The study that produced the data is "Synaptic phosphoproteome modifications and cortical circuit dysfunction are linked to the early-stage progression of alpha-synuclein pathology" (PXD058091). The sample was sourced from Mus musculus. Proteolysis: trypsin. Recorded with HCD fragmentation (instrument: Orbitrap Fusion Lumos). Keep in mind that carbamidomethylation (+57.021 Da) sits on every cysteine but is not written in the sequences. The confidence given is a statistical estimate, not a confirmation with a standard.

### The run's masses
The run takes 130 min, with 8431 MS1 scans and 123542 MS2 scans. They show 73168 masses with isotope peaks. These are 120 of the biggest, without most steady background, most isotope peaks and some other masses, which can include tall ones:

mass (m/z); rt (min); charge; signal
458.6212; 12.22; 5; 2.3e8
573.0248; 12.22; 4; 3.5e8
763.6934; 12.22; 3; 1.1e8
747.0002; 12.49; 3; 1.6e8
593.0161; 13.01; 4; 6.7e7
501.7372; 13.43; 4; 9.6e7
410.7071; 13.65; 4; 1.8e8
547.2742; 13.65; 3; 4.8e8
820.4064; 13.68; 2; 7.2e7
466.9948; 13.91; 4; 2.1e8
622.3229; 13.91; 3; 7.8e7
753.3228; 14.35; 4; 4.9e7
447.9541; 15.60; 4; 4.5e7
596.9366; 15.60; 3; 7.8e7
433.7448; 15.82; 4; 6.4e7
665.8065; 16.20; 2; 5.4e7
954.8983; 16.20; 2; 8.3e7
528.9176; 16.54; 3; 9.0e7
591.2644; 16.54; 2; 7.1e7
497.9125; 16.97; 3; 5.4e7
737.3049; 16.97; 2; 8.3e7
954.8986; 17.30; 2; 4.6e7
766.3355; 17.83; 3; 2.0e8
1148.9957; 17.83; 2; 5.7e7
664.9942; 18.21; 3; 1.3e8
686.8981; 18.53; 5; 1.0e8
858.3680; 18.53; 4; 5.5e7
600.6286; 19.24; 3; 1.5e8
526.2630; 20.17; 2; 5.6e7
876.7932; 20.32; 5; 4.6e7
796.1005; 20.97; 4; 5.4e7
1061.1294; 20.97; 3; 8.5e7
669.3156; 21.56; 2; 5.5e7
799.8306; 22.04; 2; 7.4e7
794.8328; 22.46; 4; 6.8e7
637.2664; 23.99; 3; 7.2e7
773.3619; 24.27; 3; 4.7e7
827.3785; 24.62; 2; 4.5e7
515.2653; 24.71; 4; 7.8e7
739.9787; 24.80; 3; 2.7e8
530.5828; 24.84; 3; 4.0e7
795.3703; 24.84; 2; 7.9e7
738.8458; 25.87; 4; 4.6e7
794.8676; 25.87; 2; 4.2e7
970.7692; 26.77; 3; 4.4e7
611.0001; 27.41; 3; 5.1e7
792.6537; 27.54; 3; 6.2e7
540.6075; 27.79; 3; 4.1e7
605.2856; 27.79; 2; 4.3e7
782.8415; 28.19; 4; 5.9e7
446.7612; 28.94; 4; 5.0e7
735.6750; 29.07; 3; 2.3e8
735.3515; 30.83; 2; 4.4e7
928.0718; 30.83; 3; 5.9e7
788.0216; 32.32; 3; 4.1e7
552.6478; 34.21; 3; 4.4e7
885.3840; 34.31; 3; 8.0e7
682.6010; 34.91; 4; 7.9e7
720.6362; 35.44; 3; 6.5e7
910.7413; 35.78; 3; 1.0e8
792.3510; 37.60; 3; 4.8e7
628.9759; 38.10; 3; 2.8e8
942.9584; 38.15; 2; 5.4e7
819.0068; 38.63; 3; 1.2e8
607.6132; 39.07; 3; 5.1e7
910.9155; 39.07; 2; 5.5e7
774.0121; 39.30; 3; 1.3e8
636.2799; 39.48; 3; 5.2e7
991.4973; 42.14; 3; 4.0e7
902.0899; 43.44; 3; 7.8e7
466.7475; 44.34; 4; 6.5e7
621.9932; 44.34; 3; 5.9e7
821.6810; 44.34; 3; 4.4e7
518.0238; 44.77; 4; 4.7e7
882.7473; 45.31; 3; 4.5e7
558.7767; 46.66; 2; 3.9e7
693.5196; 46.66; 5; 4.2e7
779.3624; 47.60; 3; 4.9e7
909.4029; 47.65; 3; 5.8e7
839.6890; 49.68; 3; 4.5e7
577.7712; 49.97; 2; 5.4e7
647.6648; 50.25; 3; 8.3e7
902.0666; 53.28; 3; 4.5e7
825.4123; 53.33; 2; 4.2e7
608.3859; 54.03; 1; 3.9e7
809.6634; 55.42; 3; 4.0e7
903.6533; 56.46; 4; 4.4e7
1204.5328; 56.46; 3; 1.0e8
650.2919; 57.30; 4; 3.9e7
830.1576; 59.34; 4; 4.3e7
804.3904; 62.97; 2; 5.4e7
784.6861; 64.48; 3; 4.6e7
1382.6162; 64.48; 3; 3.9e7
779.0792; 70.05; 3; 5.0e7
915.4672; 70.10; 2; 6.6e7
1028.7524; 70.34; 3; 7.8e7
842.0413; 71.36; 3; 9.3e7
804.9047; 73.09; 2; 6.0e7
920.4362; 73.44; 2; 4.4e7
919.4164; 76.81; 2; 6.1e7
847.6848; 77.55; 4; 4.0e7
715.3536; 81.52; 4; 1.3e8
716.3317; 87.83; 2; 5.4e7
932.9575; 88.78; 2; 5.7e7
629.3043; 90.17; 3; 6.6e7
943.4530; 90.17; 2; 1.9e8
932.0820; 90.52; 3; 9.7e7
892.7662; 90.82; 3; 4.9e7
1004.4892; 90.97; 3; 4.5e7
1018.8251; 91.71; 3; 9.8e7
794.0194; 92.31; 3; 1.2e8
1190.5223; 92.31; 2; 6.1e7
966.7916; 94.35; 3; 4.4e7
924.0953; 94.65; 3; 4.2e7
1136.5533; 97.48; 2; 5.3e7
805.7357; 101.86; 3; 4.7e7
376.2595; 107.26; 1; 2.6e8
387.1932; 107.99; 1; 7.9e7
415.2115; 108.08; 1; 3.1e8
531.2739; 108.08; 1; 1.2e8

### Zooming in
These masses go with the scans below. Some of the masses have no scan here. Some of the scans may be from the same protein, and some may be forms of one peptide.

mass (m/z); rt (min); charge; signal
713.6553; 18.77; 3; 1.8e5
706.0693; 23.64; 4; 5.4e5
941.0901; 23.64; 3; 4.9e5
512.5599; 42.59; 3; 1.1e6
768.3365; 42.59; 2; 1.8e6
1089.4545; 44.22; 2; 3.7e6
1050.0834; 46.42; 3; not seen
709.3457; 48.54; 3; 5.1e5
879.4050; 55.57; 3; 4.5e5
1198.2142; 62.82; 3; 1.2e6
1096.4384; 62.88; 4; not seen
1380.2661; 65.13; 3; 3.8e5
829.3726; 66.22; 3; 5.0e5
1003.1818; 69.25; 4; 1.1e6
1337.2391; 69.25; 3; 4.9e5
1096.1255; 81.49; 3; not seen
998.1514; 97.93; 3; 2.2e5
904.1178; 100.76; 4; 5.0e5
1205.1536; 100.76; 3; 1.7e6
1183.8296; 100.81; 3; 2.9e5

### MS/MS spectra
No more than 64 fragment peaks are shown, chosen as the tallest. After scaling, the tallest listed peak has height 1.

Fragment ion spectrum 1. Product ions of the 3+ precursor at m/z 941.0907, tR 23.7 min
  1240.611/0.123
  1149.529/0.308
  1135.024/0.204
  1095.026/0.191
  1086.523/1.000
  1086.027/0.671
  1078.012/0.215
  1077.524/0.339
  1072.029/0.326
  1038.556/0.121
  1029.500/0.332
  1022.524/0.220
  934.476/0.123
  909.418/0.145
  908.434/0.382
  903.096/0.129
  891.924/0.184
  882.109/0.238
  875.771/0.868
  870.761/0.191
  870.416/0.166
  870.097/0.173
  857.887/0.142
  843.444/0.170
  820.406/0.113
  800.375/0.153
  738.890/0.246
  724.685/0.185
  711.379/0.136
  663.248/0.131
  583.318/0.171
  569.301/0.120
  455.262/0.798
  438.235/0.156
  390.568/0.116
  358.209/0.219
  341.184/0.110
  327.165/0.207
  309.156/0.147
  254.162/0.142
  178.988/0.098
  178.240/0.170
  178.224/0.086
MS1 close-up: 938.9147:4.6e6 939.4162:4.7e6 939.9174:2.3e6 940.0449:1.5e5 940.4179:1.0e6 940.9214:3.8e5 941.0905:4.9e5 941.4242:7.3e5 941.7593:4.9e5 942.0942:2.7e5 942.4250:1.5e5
Proposed sequence: RPNKQEES[+79.9663]ES[+79.9663]PVDRPLTENPPNK
Reliability: fairly confident, 90%
Protein: SRSF protein kinase 1 (Srpk1, O70551)
Interpreted peaks:
b2: 254.162
int NPP: 309.156
y3-NH3: 341.184
y3: 358.209
y4-NH3: 438.235
y4: 455.262
y5: 569.301
y10++: 583.318
y13++: 738.890
b14-H3PO4++: 857.887
precursor-H3PO4+++: 908.434
b18-H3PO4++: 1078.012
b19-H3PO4++: 1135.024

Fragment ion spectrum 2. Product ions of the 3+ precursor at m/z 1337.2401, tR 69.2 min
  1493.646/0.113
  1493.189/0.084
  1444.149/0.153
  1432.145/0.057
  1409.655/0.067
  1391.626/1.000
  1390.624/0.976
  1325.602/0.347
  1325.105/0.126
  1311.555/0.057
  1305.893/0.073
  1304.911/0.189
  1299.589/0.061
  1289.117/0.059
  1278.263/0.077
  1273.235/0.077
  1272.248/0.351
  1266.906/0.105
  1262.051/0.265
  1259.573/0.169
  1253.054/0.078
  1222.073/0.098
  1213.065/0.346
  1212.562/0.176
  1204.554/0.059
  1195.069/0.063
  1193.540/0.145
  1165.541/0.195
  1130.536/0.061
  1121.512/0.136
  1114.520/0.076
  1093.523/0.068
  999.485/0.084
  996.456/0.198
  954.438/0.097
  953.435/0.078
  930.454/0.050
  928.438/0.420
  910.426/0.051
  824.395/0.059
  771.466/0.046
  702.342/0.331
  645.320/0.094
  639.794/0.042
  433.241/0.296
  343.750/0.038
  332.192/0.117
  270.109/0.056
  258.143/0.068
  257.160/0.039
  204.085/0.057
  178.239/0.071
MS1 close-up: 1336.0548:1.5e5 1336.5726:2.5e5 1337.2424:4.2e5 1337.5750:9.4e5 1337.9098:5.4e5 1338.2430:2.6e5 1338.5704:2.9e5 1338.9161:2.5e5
Proposed sequence: FEDYLREPAPGDPGCGPEELRPPS[+79.9663]PAS[+79.9663]PEGPDTGQK
Reliability: fairly confident, 90%
Protein: Oxidation resistance protein 1 (Oxr1, E9Q0A7)
Interpreted peaks:
y2-H2O: 257.160
y2-NH3: 258.143
int PGD: 270.109
y3: 332.192
y4: 433.241
y6: 645.320
y7: 702.342
b6: 824.395
y9-H2O: 910.426
y9: 928.438
b7: 953.435
y12-H3PO4: 1165.541
b21++: 1193.540
b24-H3PO4++: 1325.105
b24-H3PO4++ 13C: 1325.602
b12: 1390.624
b12 13C: 1391.626

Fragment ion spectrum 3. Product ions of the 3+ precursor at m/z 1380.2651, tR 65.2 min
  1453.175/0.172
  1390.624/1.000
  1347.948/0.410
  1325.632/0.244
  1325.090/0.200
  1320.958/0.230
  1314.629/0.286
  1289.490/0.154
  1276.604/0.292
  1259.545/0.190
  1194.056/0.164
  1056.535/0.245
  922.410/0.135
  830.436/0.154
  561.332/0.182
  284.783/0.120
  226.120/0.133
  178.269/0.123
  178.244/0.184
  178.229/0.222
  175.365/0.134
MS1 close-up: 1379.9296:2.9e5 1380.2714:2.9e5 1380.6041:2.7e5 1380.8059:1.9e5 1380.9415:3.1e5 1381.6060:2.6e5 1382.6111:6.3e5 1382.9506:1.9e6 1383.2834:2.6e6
Proposed sequence: FEDYLREPAPGDPGCGPEELRPPS[+79.9663]PAS[+79.9663]PEGPDTGQKK via the M+1 peak
Reliability: tentative, 60%
Protein: Oxidation resistance protein 1 (Oxr1, E9Q0A7), if the peptide is right
Interpreted peaks:
int APG: 226.120
y5: 561.332
y8: 830.436
y10: 1056.535
b24-H3PO4++: 1325.090
b12: 1390.624

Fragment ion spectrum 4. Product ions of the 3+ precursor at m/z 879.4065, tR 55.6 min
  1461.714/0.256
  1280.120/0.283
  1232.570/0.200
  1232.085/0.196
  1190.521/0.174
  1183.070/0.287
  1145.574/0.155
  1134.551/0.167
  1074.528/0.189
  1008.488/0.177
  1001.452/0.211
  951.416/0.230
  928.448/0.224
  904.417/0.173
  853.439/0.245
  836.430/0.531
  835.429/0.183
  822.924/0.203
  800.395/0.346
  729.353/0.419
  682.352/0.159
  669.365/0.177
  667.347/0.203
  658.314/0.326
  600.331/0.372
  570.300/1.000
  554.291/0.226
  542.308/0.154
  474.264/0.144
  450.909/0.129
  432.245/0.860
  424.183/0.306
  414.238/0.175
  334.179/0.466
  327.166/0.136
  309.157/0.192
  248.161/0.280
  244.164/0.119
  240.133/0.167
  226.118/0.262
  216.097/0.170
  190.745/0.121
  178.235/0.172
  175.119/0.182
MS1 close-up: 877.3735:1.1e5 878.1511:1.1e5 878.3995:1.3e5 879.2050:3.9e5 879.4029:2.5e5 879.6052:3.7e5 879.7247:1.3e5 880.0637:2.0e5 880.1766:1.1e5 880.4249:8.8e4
Proposed sequence: not identified

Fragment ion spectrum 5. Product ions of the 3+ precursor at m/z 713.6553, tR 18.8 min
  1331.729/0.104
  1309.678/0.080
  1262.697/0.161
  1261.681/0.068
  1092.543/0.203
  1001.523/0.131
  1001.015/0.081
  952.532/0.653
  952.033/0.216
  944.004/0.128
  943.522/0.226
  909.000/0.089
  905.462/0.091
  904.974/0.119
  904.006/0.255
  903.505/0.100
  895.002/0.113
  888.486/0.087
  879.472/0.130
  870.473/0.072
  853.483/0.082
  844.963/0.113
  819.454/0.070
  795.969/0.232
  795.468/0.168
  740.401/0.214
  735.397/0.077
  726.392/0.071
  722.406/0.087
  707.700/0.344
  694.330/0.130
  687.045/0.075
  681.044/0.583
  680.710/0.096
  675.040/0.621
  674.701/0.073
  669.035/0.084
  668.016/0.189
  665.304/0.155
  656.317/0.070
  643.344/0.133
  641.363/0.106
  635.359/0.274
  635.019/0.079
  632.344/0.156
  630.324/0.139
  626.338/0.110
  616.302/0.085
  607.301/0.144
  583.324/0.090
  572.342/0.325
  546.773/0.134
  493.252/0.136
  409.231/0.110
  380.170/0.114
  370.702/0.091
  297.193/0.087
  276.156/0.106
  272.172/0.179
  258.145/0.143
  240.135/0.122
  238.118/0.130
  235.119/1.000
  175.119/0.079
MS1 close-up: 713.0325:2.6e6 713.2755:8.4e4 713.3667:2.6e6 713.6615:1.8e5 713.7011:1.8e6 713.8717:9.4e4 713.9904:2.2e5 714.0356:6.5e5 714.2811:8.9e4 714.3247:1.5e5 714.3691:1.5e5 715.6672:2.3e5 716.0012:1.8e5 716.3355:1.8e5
Proposed sequence: GGHGAINSPSAPDAS[+79.9663]PPHHPR
Reliability: confident, 99%
Protein: non-specific serine/threonine protein kinase (Lmtk3, A0A3B2WCD2)
Interpreted peaks:
y1: 175.119
y2: 272.172
y6++: 370.702
b5: 380.170
y3: 409.231
b6: 493.252
y10-H3PO4++: 546.773
b7: 607.301
y5: 643.344
b8: 694.330
y6: 740.401
y10-H3PO4: 1092.543

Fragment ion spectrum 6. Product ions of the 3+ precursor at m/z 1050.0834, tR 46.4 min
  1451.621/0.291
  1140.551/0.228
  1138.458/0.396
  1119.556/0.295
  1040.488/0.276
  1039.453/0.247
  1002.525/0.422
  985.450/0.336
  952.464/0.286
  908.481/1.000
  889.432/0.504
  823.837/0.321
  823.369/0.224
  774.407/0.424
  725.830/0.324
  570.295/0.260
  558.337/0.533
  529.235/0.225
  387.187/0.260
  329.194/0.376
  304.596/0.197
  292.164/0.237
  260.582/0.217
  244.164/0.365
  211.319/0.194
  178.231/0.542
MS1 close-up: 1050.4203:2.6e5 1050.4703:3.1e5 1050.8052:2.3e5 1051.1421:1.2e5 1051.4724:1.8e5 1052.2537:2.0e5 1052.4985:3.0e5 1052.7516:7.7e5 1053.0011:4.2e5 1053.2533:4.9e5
Proposed sequence: LDSAVYKS[+79.9663]DDS[+79.9663]S[+79.9663]DEGSLHIDTDTKPGR
Reliability: doubtful, 10%
Other candidates: LDSAVYKS[+79.9663]DDSS[+79.9663]DEGS[+79.9663]LHIDTDTKPGR, doubtful, 10%; LDSAVYKS[+79.9663]DDS[+79.9663]SDEGS[+79.9663]LHIDTDTKPGR, doubtful, 10%; LDSAVY[+79.9663]KS[+79.9663]DDSS[+79.9663]DEGSLHIDTDTKPGR, doubtful, 10%
The site of the modification is ambiguous.
Protein: Lysine-specific demethylase PHF2 (Phf2, Q9WTU0), if the peptide is right
Interpreted peaks for the first candidate:
y3: 329.194
b4: 387.187
y5: 558.337
y10++: 570.295
y7: 774.407
y8: 889.432
y9: 1002.525

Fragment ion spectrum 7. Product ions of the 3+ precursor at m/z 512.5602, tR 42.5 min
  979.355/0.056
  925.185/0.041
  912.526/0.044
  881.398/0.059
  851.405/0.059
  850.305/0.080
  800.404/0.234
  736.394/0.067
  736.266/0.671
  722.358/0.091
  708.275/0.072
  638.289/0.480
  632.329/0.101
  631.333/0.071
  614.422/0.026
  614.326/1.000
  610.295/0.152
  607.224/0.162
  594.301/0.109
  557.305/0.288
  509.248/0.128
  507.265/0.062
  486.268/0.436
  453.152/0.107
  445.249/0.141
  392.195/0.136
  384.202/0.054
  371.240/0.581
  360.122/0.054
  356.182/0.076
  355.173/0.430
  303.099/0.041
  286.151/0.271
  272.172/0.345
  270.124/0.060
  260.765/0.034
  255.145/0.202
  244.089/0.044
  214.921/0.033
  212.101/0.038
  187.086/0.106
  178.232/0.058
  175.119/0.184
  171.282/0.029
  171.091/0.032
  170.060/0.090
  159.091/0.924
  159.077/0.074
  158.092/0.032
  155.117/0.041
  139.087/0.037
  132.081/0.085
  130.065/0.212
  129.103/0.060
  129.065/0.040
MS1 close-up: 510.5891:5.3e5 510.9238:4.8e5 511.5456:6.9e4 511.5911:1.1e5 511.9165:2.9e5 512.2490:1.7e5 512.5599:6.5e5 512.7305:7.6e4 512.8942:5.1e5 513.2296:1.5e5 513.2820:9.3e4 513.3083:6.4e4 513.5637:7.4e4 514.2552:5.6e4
Proposed sequence: RES[+79.9663]PGEWGADVPR
Reliability: confident, 99%
Protein: non-specific serine/threonine protein kinase (Lmtk3, A0A3B2WCD2)
Interpreted peaks:
int GA: 129.065
y1-NH3: 158.092
W immonium: 159.091
y1: 175.119
y2-NH3: 255.145
y2: 272.172
b2: 286.151
b3-H3PO4: 355.173
b6-NH3++: 360.122
y3: 371.240
y7-NH3++: 392.195
b3: 453.152
y4: 486.268
b5-H3PO4: 509.248
y5: 557.305
b5: 607.224
y6: 614.326
b6-H3PO4: 638.289
a6: 708.275
b6: 736.266
y7: 800.404
b8-H3PO4: 881.398

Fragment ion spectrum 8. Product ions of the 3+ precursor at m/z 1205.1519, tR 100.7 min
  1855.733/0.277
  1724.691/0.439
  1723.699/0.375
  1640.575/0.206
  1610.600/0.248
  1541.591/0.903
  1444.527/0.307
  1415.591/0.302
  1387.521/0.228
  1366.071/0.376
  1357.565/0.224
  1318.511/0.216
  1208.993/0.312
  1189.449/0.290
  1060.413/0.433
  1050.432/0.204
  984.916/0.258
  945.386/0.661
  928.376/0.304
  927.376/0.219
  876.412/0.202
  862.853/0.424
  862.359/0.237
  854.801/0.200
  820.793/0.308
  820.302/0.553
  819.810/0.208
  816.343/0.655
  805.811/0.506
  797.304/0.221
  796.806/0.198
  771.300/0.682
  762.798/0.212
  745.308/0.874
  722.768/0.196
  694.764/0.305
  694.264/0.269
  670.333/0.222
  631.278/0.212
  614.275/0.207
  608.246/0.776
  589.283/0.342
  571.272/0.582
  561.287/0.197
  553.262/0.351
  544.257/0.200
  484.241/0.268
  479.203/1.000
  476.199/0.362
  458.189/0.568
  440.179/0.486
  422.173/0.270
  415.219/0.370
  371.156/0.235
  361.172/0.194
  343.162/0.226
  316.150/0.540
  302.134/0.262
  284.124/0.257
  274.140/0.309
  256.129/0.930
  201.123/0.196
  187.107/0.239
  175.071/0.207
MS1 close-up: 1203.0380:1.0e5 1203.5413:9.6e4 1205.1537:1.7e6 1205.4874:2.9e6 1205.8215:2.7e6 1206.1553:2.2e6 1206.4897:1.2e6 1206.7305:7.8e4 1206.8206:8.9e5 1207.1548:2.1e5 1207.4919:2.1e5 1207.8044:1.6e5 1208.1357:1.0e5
Proposed sequence: SSVSDLVNSLTSEMLMLS[+79.9663]PGS[+79.9663]EEDEAHEGCSR
Reliability: confident, 98%
Protein: Isoform 4 of Synaptotagmin-7 (Syt7, Q9R0N7-4) (or a close relative)
Interpreted peaks:
b2: 175.071
int SV: 187.107
int SL: 201.123
b3-H2O: 256.129
b3: 274.140
int VSD-H2O: 284.124
int VSD: 302.134
int SDL: 316.150
b4-H2O: 343.162
b4: 361.172
int VSDL: 415.219
b5-H2O: 458.189
b5: 476.199
y4: 479.203
a6: 561.287
b6-H2O: 571.272
b6: 589.283
y5: 608.246
y12-H3PO4++: 694.264
y12-H3PO4++ 13C: 694.764
y13-H3PO4++: 722.768
y6: 745.308
y14-H3PO4++: 771.300
y7: 816.343
y15-H3PO4++: 854.801
y8-H2O: 927.376
y8: 945.386
y9: 1060.413
y10: 1189.449
y12-H3PO4: 1387.521
y14-H3PO4: 1541.591

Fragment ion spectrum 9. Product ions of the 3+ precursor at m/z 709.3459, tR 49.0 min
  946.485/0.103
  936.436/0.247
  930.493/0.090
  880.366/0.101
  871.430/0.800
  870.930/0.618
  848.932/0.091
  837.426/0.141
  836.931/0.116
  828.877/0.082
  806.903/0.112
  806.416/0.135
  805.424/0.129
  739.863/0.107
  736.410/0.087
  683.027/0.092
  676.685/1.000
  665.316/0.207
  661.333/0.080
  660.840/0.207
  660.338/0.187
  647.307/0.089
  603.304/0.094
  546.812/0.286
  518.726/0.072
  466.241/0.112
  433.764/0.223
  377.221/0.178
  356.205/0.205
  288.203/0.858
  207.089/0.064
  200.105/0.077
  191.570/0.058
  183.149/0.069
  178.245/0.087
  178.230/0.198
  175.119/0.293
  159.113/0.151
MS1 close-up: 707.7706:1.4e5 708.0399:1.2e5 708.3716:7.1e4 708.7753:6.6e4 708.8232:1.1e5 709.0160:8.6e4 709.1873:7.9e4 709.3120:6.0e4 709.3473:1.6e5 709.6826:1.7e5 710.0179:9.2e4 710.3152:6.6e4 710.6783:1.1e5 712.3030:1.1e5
Proposed sequence: AQRPPEGMS[+79.9663]PELPPRDLR
Reliability: fairly confident, 90%
Protein: non-specific serine/threonine protein kinase (Lmtk3, A0A3B2WCD2)
Interpreted peaks:
y1: 175.119
b2: 200.105
y2: 288.203
b3: 356.205
y6++: 377.221
y7++: 433.764
int PPRD: 466.241
y9++: 546.812
precursor-H3PO4+++: 676.685
y6-NH3: 736.410
y14-NH3++: 828.877
y15-H3PO4++: 836.931
y15-H3PO4++ 13C: 837.426
b16-H3PO4++: 870.930
b16-H3PO4++ 13C: 871.430
b9-H3PO4: 936.436

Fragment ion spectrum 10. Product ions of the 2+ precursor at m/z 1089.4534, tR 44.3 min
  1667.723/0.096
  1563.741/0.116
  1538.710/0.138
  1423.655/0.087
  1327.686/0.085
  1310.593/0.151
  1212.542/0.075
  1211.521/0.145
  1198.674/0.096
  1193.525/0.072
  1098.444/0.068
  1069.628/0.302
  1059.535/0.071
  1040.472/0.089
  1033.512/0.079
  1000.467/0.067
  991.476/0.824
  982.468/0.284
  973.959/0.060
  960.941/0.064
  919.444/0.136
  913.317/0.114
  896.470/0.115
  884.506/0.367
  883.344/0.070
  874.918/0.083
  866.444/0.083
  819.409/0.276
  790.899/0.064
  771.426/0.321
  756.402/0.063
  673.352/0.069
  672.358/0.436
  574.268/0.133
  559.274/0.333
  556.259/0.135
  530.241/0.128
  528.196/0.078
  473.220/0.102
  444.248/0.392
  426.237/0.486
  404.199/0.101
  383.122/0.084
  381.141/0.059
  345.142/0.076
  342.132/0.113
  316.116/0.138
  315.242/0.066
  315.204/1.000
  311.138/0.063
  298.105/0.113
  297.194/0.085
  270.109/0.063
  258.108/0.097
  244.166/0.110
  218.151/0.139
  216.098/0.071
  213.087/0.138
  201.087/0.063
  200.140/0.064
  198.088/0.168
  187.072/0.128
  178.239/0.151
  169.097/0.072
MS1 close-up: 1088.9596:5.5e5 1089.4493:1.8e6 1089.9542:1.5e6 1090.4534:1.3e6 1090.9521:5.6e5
Proposed sequence: GSAEGS[+79.9663]S[+79.9663]DEEGKLVIDEPAK
Reliability: confident, 98%
Protein: Hepatoma-derived growth factor (Hdgf, P51859)
Interpreted peaks:
int PA: 169.097
int EG: 187.072
b3-H2O: 198.088
y2-H2O: 200.140
int AE: 201.087
b3: 216.098
y2: 218.151
int AEG: 258.108
y3-H2O: 297.194
int EEG-H2O: 298.105
y3: 315.204
int EEG: 316.116
int DEP: 342.132
b4: 345.142
y4-H2O: 426.237
y4: 444.248
y5: 559.274
y6: 672.358
y7: 771.426
y8: 884.506
precursor-H3PO4++: 1040.472
y10: 1069.628
y11: 1198.674

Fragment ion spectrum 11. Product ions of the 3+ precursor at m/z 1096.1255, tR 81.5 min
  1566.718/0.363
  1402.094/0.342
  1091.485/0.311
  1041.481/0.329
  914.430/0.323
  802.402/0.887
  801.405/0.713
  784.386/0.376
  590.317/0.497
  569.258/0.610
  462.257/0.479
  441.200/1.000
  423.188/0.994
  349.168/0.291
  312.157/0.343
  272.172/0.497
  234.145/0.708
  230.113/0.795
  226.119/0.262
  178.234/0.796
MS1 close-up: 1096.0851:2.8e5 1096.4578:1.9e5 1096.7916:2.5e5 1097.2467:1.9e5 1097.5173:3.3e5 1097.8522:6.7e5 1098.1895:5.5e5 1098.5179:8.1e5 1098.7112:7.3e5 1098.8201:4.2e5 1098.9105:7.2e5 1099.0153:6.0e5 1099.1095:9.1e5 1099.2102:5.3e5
Proposed sequence: [-17.0265]-QDITQLEESIRADT[+79.9663]PS[+79.9663]GDEQEPNGALDSK
Reliability: tentative, 50%
Other candidates: [-17.0265]-QDITQLEES[+79.9663]IRADT[+79.9663]PSGDEQEPNGALDSK, doubtful, 30%; [-17.0265]-QDITQLEES[+79.9663]IRADTPS[+79.9663]GDEQEPNGALDSK, doubtful, 10%
The site of the modification is ambiguous.
Protein: SRSF protein kinase 1 (Srpk1, O70551)
Interpreted peaks for the first candidate:
int TQ: 230.113
y2: 234.145
a3: 312.157
y3: 349.168
b4-H2O: 423.188
b4: 441.200
y4: 462.257
b5: 569.258
y6: 590.317
y8-NH3: 784.386
y8: 801.405
y10-NH3: 1041.481

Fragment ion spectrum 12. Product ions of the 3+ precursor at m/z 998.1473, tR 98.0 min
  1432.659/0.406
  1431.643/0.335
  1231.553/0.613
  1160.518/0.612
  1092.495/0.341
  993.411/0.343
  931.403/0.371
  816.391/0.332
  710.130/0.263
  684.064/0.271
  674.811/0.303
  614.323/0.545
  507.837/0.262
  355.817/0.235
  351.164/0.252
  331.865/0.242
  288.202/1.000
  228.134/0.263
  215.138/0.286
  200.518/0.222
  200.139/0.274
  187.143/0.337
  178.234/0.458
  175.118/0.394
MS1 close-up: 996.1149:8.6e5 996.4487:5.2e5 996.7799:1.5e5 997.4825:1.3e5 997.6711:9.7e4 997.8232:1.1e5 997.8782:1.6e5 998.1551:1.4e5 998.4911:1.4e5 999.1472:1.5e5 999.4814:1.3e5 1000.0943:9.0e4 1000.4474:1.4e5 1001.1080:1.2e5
Proposed sequence: KPS[+79.9663]ETQELVQQVLSLATQDSDNPDLR via the M+1 peak
Reliability: tentative, 55%
Other candidates: KPSET[+79.9663]QELVQQVLSLATQDSDNPDLR via the M+1 peak, doubtful, 30%
The site of the modification is ambiguous.
Protein: AP-2 complex subunit beta (Ap2b1, Q9DBG3)
Interpreted peaks for the first candidate:
y1: 175.118
int VQ-CO: 200.139
int VQ: 228.134
y2: 288.202
y5: 614.323
b11++: 674.811
y7: 816.391
y8: 931.403
b8: 993.411
b9: 1092.495
y10: 1160.518
y11: 1231.553

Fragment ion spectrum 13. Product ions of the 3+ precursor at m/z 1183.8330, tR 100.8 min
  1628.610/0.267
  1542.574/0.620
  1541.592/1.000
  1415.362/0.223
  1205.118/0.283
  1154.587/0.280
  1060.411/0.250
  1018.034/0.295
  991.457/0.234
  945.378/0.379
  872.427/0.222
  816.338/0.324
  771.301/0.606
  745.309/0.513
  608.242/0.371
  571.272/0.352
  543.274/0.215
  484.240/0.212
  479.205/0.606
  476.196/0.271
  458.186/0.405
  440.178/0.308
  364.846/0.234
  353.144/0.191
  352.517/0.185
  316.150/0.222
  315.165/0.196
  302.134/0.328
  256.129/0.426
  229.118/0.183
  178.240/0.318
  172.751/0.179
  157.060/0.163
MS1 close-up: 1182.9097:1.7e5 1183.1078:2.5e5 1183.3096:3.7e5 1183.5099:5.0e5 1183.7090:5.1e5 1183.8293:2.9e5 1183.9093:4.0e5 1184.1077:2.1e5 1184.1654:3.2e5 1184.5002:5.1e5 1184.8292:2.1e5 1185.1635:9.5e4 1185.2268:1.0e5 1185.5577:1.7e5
Against scan 8, this peptide measures about 63.96 Da lighter. Shared peaks include scan 8's b5, y4, y5, y6, y7, y8 and y9.
Proposed sequence: SSVSDLVNSLTSEM[+15.9949]LMLSPGS[+79.9663]EEDEAHEGCSR
Reliability: fairly confident, 90%
Protein: Isoform 4 of Synaptotagmin-7 (Syt7, Q9R0N7-4) (or a close relative)
Interpreted peaks:
b2-H2O: 157.060
int DL: 229.118
b3-H2O: 256.129
int VSD: 302.134
int NSL: 315.165
int SDL: 316.150
b5-H2O: 458.186
b5: 476.196
y4: 479.205
b6-H2O: 571.272
y5: 608.242
y6: 745.309
y14-H3PO4++: 771.301
y7: 816.338
y8: 945.378
y9: 1060.411
y14-H3PO4: 1541.592
y15-H3PO4: 1628.610

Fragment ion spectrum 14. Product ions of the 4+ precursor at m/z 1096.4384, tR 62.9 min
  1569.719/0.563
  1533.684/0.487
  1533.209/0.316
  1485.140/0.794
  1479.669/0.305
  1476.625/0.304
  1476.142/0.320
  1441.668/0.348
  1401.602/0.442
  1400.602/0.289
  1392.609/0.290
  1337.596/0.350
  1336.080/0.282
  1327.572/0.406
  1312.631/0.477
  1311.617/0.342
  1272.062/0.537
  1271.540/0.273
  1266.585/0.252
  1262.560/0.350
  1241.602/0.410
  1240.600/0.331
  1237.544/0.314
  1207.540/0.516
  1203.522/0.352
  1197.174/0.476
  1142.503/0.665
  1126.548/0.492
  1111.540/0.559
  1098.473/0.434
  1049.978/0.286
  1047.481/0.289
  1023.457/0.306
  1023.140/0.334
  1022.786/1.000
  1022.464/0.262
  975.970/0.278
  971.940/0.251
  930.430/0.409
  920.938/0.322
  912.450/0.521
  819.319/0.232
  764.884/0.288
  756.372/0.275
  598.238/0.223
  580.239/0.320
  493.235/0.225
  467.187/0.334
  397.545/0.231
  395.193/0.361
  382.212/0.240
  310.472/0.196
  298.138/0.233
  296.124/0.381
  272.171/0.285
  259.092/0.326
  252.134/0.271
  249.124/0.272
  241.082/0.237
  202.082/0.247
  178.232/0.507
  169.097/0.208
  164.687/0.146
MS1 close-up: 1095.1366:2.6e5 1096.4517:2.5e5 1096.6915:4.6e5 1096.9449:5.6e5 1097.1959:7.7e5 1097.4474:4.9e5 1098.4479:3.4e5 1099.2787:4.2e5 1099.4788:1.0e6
Proposed sequence: NST[+79.9663]PSEPDS[+79.9663]GQGPPAEEEEGEEEAAKEEAEAQGVRDHESL via the M+1 peak
Reliability: tentative, 45%
Other candidates: NSTPS[+79.9663]EPDS[+79.9663]GQGPPAEEEEGEEEAAKEEAEAQGVRDHESL via the M+1 peak, doubtful, 30%; NST[+79.9663]PS[+79.9663]EPDSGQGPPAEEEEGEEEAAKEEAEAQGVRDHESL via the M+1 peak, doubtful, 10%
The site of the modification is ambiguous.
Protein: Hepatoma-derived growth factor (Hdgf, P51859)
Interpreted peaks for the first candidate:
b2: 202.082
int GPP: 252.134
int PAE: 298.138
int PPAE: 395.193
b6-H3PO4: 598.238
y6: 756.372
y8: 912.450
y18-H2O++: 975.970
y28+++: 1022.464
y10: 1111.540
y21++: 1142.503
y33+++: 1197.174
y11: 1240.600
y11 13C: 1241.602
y23-H2O++: 1262.560
y23++: 1271.540
y12: 1311.617
y12 13C: 1312.631
y24-NH3++: 1327.572
y24++: 1336.080
y25++: 1400.602
y27-NH3++: 1476.142
y14: 1569.719

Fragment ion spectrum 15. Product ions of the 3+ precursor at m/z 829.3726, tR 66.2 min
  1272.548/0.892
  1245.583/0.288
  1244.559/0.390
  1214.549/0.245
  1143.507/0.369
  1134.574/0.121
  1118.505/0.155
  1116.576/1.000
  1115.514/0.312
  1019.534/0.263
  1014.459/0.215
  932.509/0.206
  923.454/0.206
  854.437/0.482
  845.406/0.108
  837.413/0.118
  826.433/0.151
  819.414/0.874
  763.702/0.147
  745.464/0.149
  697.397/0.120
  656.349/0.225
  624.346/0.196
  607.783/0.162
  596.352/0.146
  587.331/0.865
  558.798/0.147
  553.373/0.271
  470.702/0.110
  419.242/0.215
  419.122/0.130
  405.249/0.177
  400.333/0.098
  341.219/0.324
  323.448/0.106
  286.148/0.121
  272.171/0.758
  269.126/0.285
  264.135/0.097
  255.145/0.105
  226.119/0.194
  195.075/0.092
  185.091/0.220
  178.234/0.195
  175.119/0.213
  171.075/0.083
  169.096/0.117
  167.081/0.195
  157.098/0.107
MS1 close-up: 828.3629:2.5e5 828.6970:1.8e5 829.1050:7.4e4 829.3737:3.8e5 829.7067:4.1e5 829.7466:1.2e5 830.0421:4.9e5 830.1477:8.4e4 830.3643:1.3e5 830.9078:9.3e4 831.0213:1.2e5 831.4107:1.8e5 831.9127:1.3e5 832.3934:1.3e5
Proposed sequence: ERPQLTECEEPSIYS[+79.9663]PAFPR
Reliability: confident, 99%
Protein: Membrane-associated phosphatidylinositol transfer protein 1 (Pitpnm1, O35954)
Interpreted peaks:
int PS-CO: 157.098
int PS-H2O: 167.081
int PA: 169.096
y1: 175.119
int PS: 185.091
int PQ: 226.119
y2-NH3: 255.145
b2-NH3: 269.126
y2: 272.171
b2: 286.148
int ECE: 419.122
y3: 419.242
y10-H3PO4++: 558.798
y5: 587.331
a5: 596.352
y10++: 607.783
b5: 624.346
y6-H3PO4: 656.349
y7-H3PO4: 819.414
b7-NH3: 837.413
b7: 854.437
y8-H3PO4: 932.509
b8: 1014.459
y9-H3PO4: 1019.534
a9: 1115.514
y10-H3PO4: 1116.576
b9: 1143.507
y10: 1214.549
a10: 1244.559
b10: 1272.548

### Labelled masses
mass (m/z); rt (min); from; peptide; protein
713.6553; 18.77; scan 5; GGHGAINSPSAPDAS[+79.9663]PPHHPR; Lmtk3
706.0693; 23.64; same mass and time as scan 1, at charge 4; RPNKQEES[+79.9663]ES[+79.9663]PVDRPLTENPPNK; Srpk1
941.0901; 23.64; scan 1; RPNKQEES[+79.9663]ES[+79.9663]PVDRPLTENPPNK; Srpk1
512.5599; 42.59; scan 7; RES[+79.9663]PGEWGADVPR; Lmtk3
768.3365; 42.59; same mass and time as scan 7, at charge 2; RES[+79.9663]PGEWGADVPR; Lmtk3
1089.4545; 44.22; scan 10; GSAEGS[+79.9663]S[+79.9663]DEEGKLVIDEPAK; Hdgf
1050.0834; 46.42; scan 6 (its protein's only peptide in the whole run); LDSAVYKS[+79.9663]DDS[+79.9663]S[+79.9663]DEGSLHIDTDTKPGR (only a guess); Phf2, if the peptide is right (rests on one peptide)
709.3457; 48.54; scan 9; AQRPPEGMS[+79.9663]PELPPRDLR; Lmtk3
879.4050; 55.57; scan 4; unlabelled; -
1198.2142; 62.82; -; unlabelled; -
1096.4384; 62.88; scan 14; NST[+79.9663]PSEPDS[+79.9663]GQGPPAEEEEGEEEAAKEEAEAQGVRDHESL via the M+1 peak (site uncertain); Hdgf
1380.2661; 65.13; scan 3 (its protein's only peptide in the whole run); FEDYLREPAPGDPGCGPEELRPPS[+79.9663]PAS[+79.9663]PEGPDTGQKK via the M+1 peak (uncertain); Oxr1, if the peptide is right (rests on one peptide)
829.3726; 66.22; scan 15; ERPQLTECEEPSIYS[+79.9663]PAFPR; Pitpnm1
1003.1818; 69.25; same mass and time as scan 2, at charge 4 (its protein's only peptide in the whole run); FEDYLREPAPGDPGCGPEELRPPS[+79.9663]PAS[+79.9663]PEGPDTGQK; Oxr1 (rests on one peptide)
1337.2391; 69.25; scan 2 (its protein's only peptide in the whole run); FEDYLREPAPGDPGCGPEELRPPS[+79.9663]PAS[+79.9663]PEGPDTGQK; Oxr1 (rests on one peptide)
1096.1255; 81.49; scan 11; [-17.0265]-QDITQLEESIRADT[+79.9663]PS[+79.9663]GDEQEPNGALDSK (site uncertain); Srpk1
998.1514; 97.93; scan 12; KPS[+79.9663]ETQELVQQVLSLATQDSDNPDLR via the M+1 peak (site uncertain); Ap2b1
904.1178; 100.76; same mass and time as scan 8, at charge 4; SSVSDLVNSLTSEMLMLS[+79.9663]PGS[+79.9663]EEDEAHEGCSR; Syt7 (or a close relative)
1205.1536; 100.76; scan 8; SSVSDLVNSLTSEMLMLS[+79.9663]PGS[+79.9663]EEDEAHEGCSR; Syt7 (or a close relative)
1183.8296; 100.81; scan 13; SSVSDLVNSLTSEM[+15.9949]LMLSPGS[+79.9663]EEDEAHEGCSR; Syt7 (or a close relative)

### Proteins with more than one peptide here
- Scans 1 and 11: 2 peptides of SRSF protein kinase 1 (Srpk1, O70551). These scans cover residues 302-324 and 435-463 of its 648 residues.
- Scans 5, 7 and 9: 3 peptides of non-specific serine/threonine protein kinase (Lmtk3, A0A3B2WCD2). These scans cover residues 224-241, 896-908 and 1287-1307 of its 1446 residues.
- Scans 10 and 14: 2 peptides of Hepatoma-derived growth factor (Hdgf, P51859). These scans cover residues 127-146 and 198-237 of its 237 residues.